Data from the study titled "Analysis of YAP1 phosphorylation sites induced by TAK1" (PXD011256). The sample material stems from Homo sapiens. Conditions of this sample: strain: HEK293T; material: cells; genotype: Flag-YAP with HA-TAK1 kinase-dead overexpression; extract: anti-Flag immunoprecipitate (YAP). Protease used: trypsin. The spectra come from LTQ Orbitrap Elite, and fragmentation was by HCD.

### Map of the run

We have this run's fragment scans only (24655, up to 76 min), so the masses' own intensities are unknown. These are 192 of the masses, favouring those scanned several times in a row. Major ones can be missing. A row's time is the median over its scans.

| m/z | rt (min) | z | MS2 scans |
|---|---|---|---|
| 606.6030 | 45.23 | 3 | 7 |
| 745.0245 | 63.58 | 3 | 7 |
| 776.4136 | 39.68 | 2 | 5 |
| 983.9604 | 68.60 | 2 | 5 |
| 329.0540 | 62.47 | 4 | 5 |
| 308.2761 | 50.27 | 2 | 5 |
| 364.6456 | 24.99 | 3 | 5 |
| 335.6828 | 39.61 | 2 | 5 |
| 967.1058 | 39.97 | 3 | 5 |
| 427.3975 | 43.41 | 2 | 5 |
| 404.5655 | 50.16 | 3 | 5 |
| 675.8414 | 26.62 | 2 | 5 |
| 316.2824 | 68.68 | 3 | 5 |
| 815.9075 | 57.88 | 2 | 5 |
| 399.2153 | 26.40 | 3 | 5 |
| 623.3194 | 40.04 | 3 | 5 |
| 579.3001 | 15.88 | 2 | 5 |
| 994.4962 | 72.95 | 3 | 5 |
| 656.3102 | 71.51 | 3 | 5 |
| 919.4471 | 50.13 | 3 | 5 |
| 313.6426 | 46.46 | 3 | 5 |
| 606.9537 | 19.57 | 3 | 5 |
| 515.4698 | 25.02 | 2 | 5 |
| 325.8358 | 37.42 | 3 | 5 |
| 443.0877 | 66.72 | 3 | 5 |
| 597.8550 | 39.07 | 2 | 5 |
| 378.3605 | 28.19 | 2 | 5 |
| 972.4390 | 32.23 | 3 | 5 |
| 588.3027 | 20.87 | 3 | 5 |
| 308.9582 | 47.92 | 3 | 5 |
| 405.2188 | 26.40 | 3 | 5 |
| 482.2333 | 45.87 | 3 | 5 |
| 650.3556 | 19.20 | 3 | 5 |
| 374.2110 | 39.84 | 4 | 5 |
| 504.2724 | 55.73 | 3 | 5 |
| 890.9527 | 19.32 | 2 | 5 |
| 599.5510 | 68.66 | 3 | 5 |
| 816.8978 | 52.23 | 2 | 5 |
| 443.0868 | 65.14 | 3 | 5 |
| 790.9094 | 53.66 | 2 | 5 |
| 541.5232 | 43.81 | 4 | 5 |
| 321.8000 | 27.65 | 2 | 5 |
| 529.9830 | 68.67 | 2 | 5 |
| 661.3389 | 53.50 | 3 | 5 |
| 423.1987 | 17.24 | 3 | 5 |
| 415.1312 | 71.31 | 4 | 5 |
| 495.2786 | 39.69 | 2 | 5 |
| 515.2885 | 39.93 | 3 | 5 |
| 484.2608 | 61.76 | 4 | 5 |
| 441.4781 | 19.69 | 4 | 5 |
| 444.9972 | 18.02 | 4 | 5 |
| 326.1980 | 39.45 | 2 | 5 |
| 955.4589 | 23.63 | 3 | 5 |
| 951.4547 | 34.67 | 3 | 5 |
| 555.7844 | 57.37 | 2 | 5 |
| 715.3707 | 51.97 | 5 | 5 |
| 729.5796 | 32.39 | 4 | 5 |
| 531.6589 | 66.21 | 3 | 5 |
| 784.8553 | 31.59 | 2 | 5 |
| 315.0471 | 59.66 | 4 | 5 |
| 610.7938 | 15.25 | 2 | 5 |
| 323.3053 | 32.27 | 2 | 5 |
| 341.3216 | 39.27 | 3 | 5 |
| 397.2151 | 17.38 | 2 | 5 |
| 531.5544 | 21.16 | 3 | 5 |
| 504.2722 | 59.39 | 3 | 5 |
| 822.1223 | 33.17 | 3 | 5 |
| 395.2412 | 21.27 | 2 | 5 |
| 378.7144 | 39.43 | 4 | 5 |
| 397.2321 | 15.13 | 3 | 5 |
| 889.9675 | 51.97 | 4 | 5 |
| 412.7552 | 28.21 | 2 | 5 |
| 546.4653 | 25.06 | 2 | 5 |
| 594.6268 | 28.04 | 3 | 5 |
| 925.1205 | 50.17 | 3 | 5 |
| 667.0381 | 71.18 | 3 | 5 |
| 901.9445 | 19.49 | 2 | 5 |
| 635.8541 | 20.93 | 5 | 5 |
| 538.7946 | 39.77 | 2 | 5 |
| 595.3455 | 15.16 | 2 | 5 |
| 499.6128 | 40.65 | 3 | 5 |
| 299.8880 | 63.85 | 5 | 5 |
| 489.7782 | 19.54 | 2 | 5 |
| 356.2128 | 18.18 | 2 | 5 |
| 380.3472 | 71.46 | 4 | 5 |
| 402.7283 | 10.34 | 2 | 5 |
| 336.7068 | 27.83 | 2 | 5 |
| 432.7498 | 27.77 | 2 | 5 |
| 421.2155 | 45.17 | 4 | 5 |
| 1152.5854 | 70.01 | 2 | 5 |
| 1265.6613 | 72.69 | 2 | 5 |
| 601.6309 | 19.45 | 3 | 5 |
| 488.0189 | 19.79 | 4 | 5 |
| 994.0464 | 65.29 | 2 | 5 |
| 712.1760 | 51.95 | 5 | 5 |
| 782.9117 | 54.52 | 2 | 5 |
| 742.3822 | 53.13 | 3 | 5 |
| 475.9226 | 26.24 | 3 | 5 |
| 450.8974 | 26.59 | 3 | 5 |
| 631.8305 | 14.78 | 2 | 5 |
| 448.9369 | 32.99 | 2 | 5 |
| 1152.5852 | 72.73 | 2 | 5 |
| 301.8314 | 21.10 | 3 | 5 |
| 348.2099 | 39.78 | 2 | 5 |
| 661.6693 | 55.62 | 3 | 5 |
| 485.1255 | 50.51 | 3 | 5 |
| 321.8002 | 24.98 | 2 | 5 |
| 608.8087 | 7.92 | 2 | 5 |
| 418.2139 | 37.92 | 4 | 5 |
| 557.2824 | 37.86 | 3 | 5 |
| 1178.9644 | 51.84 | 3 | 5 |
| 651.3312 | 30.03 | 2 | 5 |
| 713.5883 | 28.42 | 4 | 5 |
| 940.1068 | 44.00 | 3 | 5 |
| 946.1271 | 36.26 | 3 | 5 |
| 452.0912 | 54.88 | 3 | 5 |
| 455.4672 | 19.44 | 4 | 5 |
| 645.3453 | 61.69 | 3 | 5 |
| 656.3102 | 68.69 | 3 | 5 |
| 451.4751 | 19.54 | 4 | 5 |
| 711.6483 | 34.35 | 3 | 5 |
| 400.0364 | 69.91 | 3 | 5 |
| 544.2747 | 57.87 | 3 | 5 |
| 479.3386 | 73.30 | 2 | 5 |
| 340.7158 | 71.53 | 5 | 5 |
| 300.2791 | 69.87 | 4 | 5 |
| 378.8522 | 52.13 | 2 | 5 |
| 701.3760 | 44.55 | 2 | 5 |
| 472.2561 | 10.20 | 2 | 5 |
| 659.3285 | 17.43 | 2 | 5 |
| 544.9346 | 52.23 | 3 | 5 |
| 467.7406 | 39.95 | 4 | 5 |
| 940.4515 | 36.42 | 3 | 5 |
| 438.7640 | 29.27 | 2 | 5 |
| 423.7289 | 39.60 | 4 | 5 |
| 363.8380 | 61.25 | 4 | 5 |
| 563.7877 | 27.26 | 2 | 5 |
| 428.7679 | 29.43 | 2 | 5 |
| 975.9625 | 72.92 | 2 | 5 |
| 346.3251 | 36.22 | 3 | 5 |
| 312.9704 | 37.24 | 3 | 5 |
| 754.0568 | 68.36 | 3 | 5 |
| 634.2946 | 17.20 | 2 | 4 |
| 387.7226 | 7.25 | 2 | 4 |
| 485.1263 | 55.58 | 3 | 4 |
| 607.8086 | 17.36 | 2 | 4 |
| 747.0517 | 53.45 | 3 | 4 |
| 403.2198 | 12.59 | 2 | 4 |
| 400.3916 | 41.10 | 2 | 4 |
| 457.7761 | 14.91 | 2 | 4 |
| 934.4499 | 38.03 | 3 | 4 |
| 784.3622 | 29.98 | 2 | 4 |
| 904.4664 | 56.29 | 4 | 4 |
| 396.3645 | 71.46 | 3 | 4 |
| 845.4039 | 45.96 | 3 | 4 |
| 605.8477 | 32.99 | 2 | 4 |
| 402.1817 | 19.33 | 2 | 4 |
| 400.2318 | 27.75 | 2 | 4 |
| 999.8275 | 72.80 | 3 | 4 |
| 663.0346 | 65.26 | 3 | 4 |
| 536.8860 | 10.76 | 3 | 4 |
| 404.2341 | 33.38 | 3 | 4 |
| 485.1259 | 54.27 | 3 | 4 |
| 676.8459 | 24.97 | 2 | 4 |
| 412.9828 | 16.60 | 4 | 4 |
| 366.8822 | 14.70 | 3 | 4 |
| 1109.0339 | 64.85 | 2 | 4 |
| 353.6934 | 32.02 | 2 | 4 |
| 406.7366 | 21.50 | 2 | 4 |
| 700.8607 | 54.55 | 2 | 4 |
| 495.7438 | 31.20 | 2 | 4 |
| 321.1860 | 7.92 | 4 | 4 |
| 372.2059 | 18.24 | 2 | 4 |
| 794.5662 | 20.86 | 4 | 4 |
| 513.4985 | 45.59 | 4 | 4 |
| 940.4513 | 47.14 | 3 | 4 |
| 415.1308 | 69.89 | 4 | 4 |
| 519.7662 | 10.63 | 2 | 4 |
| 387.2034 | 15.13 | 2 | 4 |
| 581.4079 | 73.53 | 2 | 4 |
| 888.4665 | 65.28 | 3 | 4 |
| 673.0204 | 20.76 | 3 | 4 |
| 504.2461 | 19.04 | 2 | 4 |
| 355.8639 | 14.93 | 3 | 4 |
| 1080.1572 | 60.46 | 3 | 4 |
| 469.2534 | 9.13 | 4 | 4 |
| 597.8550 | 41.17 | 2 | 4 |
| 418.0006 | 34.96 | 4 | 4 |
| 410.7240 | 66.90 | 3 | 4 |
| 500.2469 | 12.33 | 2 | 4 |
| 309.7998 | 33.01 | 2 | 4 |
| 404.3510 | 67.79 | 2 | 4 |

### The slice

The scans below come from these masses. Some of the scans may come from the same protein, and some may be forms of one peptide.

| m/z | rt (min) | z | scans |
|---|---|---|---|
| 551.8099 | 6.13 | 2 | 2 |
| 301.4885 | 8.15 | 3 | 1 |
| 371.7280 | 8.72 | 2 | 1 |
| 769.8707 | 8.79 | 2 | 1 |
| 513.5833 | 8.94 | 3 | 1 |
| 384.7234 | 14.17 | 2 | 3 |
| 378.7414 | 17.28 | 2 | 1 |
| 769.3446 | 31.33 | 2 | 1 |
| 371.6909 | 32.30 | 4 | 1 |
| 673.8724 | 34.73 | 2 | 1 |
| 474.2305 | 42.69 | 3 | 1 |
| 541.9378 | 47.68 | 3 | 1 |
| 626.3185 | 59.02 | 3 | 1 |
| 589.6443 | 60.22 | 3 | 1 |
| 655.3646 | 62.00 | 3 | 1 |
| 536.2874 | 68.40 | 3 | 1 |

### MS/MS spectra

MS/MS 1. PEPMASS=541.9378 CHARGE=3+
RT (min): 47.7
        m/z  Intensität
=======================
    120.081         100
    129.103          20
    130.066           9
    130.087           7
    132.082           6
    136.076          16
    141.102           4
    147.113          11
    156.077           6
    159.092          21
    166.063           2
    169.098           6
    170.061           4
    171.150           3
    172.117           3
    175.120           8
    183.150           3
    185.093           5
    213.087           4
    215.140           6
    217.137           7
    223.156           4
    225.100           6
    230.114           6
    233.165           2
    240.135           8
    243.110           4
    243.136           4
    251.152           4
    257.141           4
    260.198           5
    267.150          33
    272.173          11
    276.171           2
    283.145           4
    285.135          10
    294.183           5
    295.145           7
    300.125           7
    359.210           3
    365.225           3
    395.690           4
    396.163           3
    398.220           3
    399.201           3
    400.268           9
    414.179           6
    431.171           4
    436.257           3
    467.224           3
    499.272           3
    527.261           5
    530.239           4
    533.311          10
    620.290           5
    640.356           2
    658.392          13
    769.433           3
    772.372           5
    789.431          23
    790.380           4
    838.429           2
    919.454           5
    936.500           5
Fragment annotation: 120.081 = imm F; 129.103 = y1-H2O; 130.087 = y1-NH3; 147.113 = y1; 215.140 = a2; 240.135 = internal PAA; 243.136 = b2; 276.171 = y2-H2O; 294.183 = y2; 365.225 = y3; 398.220 = internal FHI; 414.179 = internal EFH; 436.257 = y4; 499.272 = a4; 527.261 = b4; 533.311 = y5; 640.356 = b5; 919.454 = y9-CH4SO
First choice: IEFHISTDM(ox)PAAFK via the M+1 peak [0.95]
Protein: RNA-binding region-containing protein 3 (RNPC3, Q96LT9)

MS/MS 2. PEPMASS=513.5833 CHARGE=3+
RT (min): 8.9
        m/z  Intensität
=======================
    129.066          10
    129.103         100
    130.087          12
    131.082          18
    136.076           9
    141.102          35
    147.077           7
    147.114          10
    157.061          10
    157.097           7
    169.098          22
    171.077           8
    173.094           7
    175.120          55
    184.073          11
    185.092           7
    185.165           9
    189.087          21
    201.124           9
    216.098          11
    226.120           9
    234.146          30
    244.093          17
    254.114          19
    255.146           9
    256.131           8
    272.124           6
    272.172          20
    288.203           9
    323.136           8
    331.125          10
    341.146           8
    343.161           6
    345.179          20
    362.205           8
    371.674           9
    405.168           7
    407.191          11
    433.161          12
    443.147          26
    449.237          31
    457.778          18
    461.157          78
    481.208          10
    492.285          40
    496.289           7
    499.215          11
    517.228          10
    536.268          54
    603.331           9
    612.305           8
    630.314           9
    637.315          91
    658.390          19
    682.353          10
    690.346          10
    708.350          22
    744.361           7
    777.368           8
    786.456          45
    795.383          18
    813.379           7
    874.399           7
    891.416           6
Fragment annotation: 129.103 = y1-H2O; 130.087 = y1-NH3; 141.102 = a2; 147.114 = y1; 169.098 = b2; 173.094 = y3-NH3++; 234.146 = y2; 254.114 = internal PSS-H2O; 256.131 = b3; 272.124 = internal PSS; 343.161 = b4; 345.179 = y3-NH3; 362.205 = y3; 449.237 = y4; 499.215 = b6-H2O; 517.228 = b6; 536.268 = y5; 612.305 = b7-H2O; 630.314 = b7; 637.315 = y6; 690.346 = y7-H2O; 708.350 = y7; 744.361 = b8; 777.368 = y8-H2O; 795.383 = y8; 813.379 = b9-H2O; 891.416 = y9-H2O
First choice: APSSSSLNSATSSQSK [0.99]
Protein: DnaJ homolog subfamily C member 21 (DNAJC21, Q5F1R6)

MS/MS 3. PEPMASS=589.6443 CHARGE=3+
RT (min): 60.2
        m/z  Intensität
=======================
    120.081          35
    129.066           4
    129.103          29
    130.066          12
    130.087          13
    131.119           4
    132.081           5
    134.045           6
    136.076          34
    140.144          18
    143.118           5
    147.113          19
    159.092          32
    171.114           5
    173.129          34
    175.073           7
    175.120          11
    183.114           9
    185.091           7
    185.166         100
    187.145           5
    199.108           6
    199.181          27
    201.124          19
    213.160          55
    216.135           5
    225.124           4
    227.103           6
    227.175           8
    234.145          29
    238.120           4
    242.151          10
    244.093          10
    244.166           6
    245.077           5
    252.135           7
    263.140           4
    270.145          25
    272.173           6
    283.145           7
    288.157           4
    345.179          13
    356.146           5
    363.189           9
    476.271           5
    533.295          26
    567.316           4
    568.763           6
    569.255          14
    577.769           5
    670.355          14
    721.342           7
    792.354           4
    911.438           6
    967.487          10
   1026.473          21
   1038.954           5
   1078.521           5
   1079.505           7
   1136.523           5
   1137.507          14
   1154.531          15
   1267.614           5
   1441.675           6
Fragment annotation: 136.076 = imm Y; 175.120 = y1; 185.166 = a2; 213.160 = b2; 244.166 = y3++; 721.342 = y11++; 1078.521 = b9; 1441.675 = y11
First choice: VLLSPDY(ph)LPAMRRR [0.20]; or SKEQRYSPAEIPHPK [0.10]; or VLLS(ph)PDYLPAMRRR [0.05]; or anything else [0.65]
Protein: E3 ubiquitin-protein ligase HUWE1 (HUWE1, Q7Z6Z7), if the peptide is right

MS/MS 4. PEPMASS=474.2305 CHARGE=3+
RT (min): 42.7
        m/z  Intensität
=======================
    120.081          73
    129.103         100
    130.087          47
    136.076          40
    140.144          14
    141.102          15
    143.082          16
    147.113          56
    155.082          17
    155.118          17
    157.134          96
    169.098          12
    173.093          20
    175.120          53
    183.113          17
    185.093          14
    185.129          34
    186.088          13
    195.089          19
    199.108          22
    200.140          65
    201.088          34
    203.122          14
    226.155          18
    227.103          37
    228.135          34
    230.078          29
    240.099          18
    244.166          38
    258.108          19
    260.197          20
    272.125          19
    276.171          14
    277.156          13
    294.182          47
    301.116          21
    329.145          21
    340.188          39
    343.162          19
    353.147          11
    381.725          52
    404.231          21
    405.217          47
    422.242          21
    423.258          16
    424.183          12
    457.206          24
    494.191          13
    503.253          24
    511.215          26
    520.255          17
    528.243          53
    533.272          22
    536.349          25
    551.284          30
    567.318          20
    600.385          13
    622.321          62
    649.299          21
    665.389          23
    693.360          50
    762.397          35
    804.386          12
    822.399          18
Fragment annotation: 120.081 = imm F; 129.103 = y1-H2O; 130.087 = y1-NH3; 147.113 = y1; 200.140 = a2; 228.135 = b2; 272.125 = internal AAE; 276.171 = y2-H2O; 277.156 = y2-NH3; 294.182 = y2; 301.116 = internal DNA; 329.145 = internal AEQ; 343.162 = b3; 404.231 = y3-H2O; 405.217 = y3-NH3; 422.242 = y3; 457.206 = b4; 511.215 = b5-NH3; 528.243 = b5; 533.272 = y4-H2O; 551.284 = y4; 622.321 = y5; 693.360 = y6; 804.386 = y7-H2O; 822.399 = y7
First choice: NLDNAAEAAEQFK [0.99]
Protein: DnaJ homolog subfamily C member 21 (DNAJC21, Q5F1R6)

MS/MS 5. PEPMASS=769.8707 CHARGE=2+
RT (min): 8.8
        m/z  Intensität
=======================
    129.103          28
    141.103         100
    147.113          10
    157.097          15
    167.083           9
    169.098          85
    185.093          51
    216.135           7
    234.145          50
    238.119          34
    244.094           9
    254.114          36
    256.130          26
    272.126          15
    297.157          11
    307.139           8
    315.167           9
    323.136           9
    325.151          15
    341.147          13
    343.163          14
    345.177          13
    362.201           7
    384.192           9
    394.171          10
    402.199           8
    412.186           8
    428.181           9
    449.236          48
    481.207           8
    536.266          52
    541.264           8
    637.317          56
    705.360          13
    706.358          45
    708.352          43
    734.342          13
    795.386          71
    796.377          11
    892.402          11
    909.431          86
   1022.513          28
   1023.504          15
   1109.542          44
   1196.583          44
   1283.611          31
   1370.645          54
The same neutral mass as scan 2, at another charge and at about the same time. Shared peaks include scan 2's y1, y2, y3, y4, y5, y6, y7 and y8.
Fragment annotation: 129.103 = y1-H2O; 141.103 = a2; 147.113 = y1; 157.097 = internal PS-CO; 167.083 = internal PS-H2O; 169.098 = b2; 185.093 = internal PS; 216.135 = y2-H2O; 234.145 = y2; 238.119 = b3-H2O; 254.114 = internal PSS-H2O; 256.130 = b3; 272.126 = internal PSS; 315.167 = a4; 325.151 = b4-H2O; 343.163 = b4; 345.177 = y3-NH3; 362.201 = y3; 402.199 = internal SSLN; 412.186 = b5-H2O; 449.236 = y4; 536.266 = y5; 637.317 = y6; 708.352 = y7; 734.342 = y15++; 795.386 = y8; 892.402 = y9-NH3; 909.431 = y9; 1022.513 = y10; 1109.542 = y11; 1196.583 = y12; 1283.611 = y13; 1370.645 = y14
First choice: APSSSSLNSATSSQSK [0.99]
Protein: DnaJ homolog subfamily C member 21 (DNAJC21, Q5F1R6)

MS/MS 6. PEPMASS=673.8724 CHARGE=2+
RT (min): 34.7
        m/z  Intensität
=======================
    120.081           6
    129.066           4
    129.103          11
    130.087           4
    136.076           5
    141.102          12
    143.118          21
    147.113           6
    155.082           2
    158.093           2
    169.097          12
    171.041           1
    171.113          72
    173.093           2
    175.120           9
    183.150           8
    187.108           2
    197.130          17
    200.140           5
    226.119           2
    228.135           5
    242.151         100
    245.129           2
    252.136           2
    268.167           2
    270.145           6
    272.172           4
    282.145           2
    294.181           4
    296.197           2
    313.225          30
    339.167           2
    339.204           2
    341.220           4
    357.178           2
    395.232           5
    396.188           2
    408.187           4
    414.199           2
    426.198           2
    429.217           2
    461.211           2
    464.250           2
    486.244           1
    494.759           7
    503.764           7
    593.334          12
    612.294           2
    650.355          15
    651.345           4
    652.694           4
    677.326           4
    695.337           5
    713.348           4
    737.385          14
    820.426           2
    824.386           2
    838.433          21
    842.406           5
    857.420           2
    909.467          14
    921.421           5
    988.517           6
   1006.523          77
Fragment annotation: 120.081 = imm F; 129.066 = internal GA; 129.103 = y1-H2O; 130.087 = y1-NH3; 141.102 = internal PA-CO; 143.118 = a2; 147.113 = y1; 155.082 = internal GP; 169.097 = internal PA; 171.113 = b2; 173.093 = internal AT; 197.130 = internal VP; 228.135 = internal GAV; 242.151 = b3; 252.136 = internal PAT-H2O; 268.167 = internal AVP; 270.145 = internal PAT; 294.181 = y2; 313.225 = a4; 339.204 = internal AVPA; 341.220 = b4; 357.178 = internal PATS; 395.232 = y3; 414.199 = internal PATSG; 494.759 = y10-H2O++; 503.764 = y10++; 593.334 = y5; 650.355 = y6; 737.385 = y7; 820.426 = y8-H2O; 838.433 = y8; 909.467 = y9; 988.517 = y10-H2O; 1006.523 = y10
First choice: LGAVPATSGPTTFK [0.99]
Protein: Zinc finger protein 512 (ZNF512, Q96ME7)

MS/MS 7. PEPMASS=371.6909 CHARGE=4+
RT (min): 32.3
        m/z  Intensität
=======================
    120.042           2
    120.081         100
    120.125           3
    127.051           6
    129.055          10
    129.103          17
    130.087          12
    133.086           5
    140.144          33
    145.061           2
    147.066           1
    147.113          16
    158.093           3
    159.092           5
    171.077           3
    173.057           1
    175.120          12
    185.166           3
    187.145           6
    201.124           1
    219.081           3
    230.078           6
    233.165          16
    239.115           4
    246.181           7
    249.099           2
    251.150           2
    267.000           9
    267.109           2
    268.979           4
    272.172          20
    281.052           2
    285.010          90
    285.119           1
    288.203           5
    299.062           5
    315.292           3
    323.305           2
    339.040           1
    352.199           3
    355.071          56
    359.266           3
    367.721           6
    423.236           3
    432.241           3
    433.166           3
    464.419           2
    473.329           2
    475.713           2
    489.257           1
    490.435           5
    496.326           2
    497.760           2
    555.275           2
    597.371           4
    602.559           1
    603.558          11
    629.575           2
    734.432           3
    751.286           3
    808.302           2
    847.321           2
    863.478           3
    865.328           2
Fragment annotation: 120.081 = imm F; 129.103 = y1-H2O; 130.087 = y1-NH3; 147.113 = y1; 230.078 = internal GGD; 233.165 = a2; 246.181 = y2; 352.199 = internal THL; 359.266 = y3; 367.721 = y6++; 423.236 = y7-H2O++; 432.241 = y7++; 489.257 = internal HTHL; 496.326 = y4; 497.760 = y8++; 555.275 = y9++; 597.371 = y5; 734.432 = y6; 863.478 = y7
First choice: FLGGDMEHTHLVK [0.99]
Protein: Protein Red (IK, Q13123)

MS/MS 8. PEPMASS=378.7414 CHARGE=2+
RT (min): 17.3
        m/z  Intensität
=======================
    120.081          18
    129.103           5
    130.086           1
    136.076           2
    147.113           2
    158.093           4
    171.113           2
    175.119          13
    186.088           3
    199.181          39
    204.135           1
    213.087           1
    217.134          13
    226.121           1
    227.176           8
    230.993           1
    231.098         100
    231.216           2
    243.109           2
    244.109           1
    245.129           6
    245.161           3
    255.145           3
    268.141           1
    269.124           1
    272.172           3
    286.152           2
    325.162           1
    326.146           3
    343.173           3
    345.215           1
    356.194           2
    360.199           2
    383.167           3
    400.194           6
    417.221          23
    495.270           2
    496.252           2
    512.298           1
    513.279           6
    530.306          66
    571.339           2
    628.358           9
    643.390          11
Fragment annotation: 158.093 = y1-NH3; 175.119 = y1; 199.181 = a2; 227.176 = b2; 243.109 = internal NGA; 286.152 = y3-NH3; 356.194 = internal LNGA; 400.194 = y4-NH3; 417.221 = y4; 513.279 = y5-NH3; 530.306 = y5; 643.390 = y6
First choice: LLLNGAR [0.95]
Protein: E3 ubiquitin-protein ligase HUWE1 (HUWE1, Q7Z6Z7)

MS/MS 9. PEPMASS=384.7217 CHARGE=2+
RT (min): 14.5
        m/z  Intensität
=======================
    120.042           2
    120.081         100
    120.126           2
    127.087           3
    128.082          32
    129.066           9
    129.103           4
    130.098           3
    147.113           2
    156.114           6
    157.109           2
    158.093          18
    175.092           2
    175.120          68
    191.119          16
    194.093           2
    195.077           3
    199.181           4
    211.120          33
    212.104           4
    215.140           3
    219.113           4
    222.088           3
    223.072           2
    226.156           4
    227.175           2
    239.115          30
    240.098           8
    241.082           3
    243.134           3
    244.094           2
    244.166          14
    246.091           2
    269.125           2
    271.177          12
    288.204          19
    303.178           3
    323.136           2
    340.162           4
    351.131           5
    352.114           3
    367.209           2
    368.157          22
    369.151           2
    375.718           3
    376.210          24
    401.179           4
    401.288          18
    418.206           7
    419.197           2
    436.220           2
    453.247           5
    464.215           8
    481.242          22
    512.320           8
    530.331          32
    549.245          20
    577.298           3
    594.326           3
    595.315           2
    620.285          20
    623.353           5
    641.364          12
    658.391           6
Fragment annotation: 157.109 = y1-H2O; 158.093 = y1-NH3; 175.120 = y1; 271.177 = y2-NH3; 288.204 = y2; 375.718 = precursor-H2O++; 376.210 = precursor-NH3++; 453.247 = a5; 464.215 = b5-NH3; 481.242 = b5; 577.298 = b6-NH3; 594.326 = b6; 623.353 = y6-NH3
First choice: QPTPGLR [0.55]; or anything else [0.45]
Protein: Putative inactive beta-glucuronidase protein GUSBP11 (GUSBP11, Q6P575), if the peptide is right

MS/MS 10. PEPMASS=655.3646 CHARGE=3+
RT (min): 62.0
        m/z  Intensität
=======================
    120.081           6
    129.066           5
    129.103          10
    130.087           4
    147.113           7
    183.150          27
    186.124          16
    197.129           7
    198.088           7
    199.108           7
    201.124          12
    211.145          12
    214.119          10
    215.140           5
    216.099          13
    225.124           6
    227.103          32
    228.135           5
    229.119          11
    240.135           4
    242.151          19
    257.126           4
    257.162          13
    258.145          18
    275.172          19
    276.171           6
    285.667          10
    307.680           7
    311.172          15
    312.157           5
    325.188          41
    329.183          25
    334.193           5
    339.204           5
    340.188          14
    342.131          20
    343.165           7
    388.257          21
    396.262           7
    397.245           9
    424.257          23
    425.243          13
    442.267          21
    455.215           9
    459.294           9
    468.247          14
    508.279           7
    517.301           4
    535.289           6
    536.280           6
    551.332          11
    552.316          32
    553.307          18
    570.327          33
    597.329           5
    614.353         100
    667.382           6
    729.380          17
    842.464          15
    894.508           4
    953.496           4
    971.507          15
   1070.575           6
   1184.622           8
Fragment annotation: none made
First choice: no peptide assigned

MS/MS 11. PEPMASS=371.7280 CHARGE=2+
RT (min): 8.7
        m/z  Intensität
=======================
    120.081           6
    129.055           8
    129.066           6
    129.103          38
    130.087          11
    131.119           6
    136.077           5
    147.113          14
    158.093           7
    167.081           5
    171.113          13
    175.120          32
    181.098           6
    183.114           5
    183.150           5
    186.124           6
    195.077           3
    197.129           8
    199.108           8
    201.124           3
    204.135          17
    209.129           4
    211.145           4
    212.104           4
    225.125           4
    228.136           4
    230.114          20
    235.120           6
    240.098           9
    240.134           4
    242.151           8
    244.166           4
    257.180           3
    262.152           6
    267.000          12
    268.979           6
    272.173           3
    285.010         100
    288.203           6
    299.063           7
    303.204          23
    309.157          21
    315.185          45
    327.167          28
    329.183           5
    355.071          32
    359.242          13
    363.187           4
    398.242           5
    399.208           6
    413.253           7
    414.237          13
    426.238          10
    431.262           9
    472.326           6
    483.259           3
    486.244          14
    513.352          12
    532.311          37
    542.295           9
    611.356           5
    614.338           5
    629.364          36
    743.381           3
Fragment annotation: 129.103 = y1-H2O; 130.087 = y1-NH3; 147.113 = y1; 183.150 = a2; 186.124 = y2-H2O; 204.135 = y2; 211.145 = b2; 303.204 = y3; 309.157 = internal PTQ-H2O; 315.185 = y6++; 327.167 = internal PTQ; 329.183 = internal TQV; 413.253 = y4-H2O; 414.237 = y4-NH3; 426.238 = internal PTQV; 431.262 = y4; 483.259 = internal PTQVG; 532.311 = y5; 611.356 = y6-H2O; 629.364 = y6
First choice: IPTQVGK [0.99]
Protein: Rab11 family-interacting protein 1 (RAB11FIP1, Q6WKZ4)

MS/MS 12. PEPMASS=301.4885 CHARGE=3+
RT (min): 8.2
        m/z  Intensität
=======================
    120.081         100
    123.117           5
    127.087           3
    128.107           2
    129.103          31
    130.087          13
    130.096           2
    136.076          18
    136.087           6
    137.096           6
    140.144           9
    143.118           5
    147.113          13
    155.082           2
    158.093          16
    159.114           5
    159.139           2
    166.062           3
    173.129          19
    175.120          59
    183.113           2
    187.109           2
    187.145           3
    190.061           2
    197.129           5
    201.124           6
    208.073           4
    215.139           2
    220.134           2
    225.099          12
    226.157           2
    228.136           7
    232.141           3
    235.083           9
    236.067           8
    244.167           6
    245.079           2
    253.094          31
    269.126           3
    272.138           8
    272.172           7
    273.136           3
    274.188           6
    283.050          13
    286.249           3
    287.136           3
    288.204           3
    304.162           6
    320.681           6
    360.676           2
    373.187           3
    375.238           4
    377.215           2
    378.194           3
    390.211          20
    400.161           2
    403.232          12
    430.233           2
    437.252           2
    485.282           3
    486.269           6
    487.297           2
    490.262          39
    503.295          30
Fragment annotation: 120.081 = imm F; 158.093 = y1-NH3; 175.120 = y1; 187.145 = internal LT-CO; 197.129 = internal LT-H2O; 215.139 = internal LT; 225.099 = internal DH-CO; 253.094 = internal DH; 272.138 = y2-NH3; 320.681 = y5++; 373.187 = y3-NH3; 378.194 = y6++; 390.211 = y3; 400.161 = b3; 485.282 = y4-H2O; 486.269 = y4-NH3; 503.295 = y4
First choice: FDHLTNR [0.99]
Protein: Protein FAM83D (FAM83D, Q9H4H8)

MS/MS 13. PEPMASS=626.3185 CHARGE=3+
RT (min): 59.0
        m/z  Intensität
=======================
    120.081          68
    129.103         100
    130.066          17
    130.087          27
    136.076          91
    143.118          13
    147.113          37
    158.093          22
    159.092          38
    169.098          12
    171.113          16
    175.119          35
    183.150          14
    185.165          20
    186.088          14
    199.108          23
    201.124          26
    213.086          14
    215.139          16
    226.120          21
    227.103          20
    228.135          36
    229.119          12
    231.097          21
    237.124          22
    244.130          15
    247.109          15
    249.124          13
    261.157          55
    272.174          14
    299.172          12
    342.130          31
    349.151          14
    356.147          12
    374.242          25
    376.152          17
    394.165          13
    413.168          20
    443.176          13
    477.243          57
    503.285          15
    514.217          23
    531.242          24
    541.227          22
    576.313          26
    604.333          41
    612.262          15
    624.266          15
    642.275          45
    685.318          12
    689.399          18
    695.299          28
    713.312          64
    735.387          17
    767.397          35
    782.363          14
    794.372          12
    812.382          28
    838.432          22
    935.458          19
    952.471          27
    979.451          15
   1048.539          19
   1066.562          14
Fragment annotation: 129.103 = y1-H2O; 130.087 = y1-NH3; 136.076 = imm Y; 147.113 = y1; 158.093 = internal NA-CO; 171.113 = a2; 186.088 = internal NA; 199.108 = b2; 213.086 = internal TE-H2O; 227.103 = internal PE; 228.135 = internal IN; 231.097 = internal TE; 244.130 = y2-NH3; 261.157 = y2; 299.172 = internal QAV; 342.130 = internal PED; 349.151 = internal NAY; 374.242 = y3; 376.152 = internal YTE-H2O; 394.165 = internal YTE; 413.168 = internal PEDA; 443.176 = b4; 503.285 = y4; 514.217 = b5; 541.227 = internal PEDAQ; 604.333 = y5; 612.262 = internal PEDAQA; 624.266 = b6-H2O; 642.275 = b6; 685.318 = a7; 695.299 = b7-H2O; 713.312 = b7; 767.397 = y6; 794.372 = b8-H2O; 812.382 = b8; 838.432 = y7; 935.458 = y8-NH3; 952.471 = y8; 1048.539 = y9-NH3
First choice: TPEDAQAVINAYTEINK [0.99]
Protein: La-related protein 7 (LARP7, Q4G0J3)

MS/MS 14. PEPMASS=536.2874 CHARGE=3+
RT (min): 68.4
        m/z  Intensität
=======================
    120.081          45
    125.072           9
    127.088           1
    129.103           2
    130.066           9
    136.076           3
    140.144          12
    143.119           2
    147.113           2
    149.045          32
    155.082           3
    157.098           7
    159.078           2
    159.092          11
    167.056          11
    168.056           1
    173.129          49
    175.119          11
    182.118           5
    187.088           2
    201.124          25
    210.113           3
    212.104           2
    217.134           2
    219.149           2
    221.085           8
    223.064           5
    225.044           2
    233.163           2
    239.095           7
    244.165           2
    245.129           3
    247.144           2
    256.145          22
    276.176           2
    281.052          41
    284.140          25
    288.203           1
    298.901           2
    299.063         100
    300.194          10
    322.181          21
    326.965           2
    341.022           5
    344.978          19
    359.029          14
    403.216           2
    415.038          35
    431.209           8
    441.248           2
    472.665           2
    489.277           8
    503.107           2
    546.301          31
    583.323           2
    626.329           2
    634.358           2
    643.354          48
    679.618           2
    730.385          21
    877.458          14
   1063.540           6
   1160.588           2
Fragment annotation: 120.081 = imm F; 127.088 = internal PG-CO; 155.082 = internal PG; 159.092 = imm W; 173.129 = a2; 175.119 = y1; 201.124 = b2; 212.104 = internal PGG; 217.134 = internal FP-CO; 219.149 = internal VF-CO; 245.129 = internal FP; 247.144 = internal VF; 256.145 = internal PW-CO; 284.140 = internal PW; 288.203 = y2; 300.194 = b3; 322.181 = y7++; 431.209 = internal FPW; 489.277 = y5; 546.301 = y6; 626.329 = y7-NH3; 643.354 = y7; 730.385 = b6; 877.458 = b7; 1063.540 = y10; 1160.588 = y11
First choice: SLVFPWFSPGGSGLR [0.99]
Protein: Twinkle mtDNA helicase (TWNK, Q96RR1)

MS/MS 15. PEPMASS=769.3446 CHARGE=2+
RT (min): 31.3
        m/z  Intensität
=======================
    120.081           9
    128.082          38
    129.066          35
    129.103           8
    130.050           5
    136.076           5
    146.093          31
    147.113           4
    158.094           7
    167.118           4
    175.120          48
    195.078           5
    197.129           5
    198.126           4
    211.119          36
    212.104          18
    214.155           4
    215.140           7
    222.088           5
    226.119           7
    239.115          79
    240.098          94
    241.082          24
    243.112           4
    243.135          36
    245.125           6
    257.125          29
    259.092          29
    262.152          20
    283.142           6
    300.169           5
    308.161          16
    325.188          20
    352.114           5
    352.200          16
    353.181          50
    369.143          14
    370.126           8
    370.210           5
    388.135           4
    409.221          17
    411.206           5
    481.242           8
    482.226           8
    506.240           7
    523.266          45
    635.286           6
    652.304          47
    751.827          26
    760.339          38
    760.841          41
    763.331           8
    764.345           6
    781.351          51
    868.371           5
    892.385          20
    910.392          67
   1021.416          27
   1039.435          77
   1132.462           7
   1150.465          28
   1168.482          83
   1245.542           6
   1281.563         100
Fragment annotation: 120.081 = imm F; 158.094 = y1-NH3; 175.120 = y1; 215.140 = internal LE-CO; 239.115 = b2-H2O; 240.098 = b2-NH3; 241.082 = internal EE-H2O; 243.135 = internal LE; 245.125 = y2-NH3; 257.125 = b2; 259.092 = internal EE; 262.152 = y2; 352.200 = b3-H2O; 353.181 = b3-NH3; 370.126 = internal EEE-H2O; 370.210 = b3; 388.135 = internal EEE; 409.221 = y3; 481.242 = b4-H2O; 482.226 = b4-NH3; 506.240 = y4-NH3; 523.266 = y4; 635.286 = y5-NH3; 652.304 = y5; 760.339 = precursor-H2O++; 760.841 = precursor-H2O++ isotope; 781.351 = y6; 868.371 = b7-H2O; 892.385 = y7-H2O; 910.392 = y7; 1021.416 = y8-H2O; 1039.435 = y8; 1150.465 = y9-H2O; 1168.482 = y9; 1281.563 = y10
First choice: QQLEEEEENFSR [0.99]
Protein: DnaJ homolog subfamily C member 21 (DNAJC21, Q5F1R6)

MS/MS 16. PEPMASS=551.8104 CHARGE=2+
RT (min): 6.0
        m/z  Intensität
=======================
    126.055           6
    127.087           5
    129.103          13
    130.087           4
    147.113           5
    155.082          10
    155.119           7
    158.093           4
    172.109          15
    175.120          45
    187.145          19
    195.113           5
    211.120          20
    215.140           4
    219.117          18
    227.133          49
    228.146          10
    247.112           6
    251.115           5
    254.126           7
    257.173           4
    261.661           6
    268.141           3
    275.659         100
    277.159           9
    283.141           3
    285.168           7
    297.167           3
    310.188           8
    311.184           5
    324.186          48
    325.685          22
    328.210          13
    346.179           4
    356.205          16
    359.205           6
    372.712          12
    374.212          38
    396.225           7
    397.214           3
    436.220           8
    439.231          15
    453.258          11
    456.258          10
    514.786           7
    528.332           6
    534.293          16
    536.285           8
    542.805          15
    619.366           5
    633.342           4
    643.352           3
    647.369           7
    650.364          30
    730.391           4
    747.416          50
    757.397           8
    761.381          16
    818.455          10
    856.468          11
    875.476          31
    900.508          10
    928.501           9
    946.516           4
Fragment annotation: 158.093 = y1-NH3; 175.120 = y1; 211.120 = b2-NH3; 219.117 = internal M(ox)V-CO; 227.133 = b4++; 228.146 = b2; 247.112 = internal M(ox)V; 325.685 = y5++; 328.210 = a3; 356.205 = b3; 374.212 = y6++; 453.258 = b4; 542.805 = precursor-H2O++; 633.342 = y5-NH3; 650.364 = y5; 730.391 = y6-NH3; 747.416 = y6; 875.476 = y7; 900.508 = a8; 928.501 = b8; 946.516 = y8
First choice: RAQPKM(ox)VTR [0.90]
Protein: RNA-binding protein Musashi homolog 1 (MSI1, O43347) (or a close relative)

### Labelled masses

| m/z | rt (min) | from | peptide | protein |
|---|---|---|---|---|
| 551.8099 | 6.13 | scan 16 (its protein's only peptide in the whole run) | RAQPKM(ox)VTR | MSI1 (or a close relative) (rests on one peptide) |
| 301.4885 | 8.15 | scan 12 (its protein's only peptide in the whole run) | FDHLTNR | FAM83D (rests on one peptide) |
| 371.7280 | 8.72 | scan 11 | IPTQVGK | RAB11FIP1 |
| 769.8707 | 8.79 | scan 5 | APSSSSLNSATSSQSK | DNAJC21 |
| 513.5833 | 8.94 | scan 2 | APSSSSLNSATSSQSK | DNAJC21 |
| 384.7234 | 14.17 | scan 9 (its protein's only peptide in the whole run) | QPTPGLR (uncertain) | GUSBP11, if the peptide is right (rests on one peptide) |
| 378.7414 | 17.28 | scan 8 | LLLNGAR | HUWE1 |
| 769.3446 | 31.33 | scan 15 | QQLEEEEENFSR | DNAJC21 |
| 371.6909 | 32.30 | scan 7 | FLGGDMEHTHLVK | IK |
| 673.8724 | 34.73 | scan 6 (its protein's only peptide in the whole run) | LGAVPATSGPTTFK | ZNF512 (rests on one peptide) |
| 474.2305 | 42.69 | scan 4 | NLDNAAEAAEQFK | DNAJC21 |
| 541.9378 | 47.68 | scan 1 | IEFHISTDM(ox)PAAFK via the M+1 peak | RNPC3 |
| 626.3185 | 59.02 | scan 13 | TPEDAQAVINAYTEINK | LARP7 |
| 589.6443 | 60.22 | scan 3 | VLLSPDY(ph)LPAMRRR (only a guess) | HUWE1, if the peptide is right |
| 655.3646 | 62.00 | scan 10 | unassigned | - |
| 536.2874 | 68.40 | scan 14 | SLVFPWFSPGGSGLR | TWNK |

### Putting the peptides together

- Scans 2, 4, 5 and 15: 3 peptides of DnaJ homolog subfamily C member 21 (DNAJC21, Q5F1R6). These scans cover residues 35-47, 347-358 and 509-524 of its 531 residues.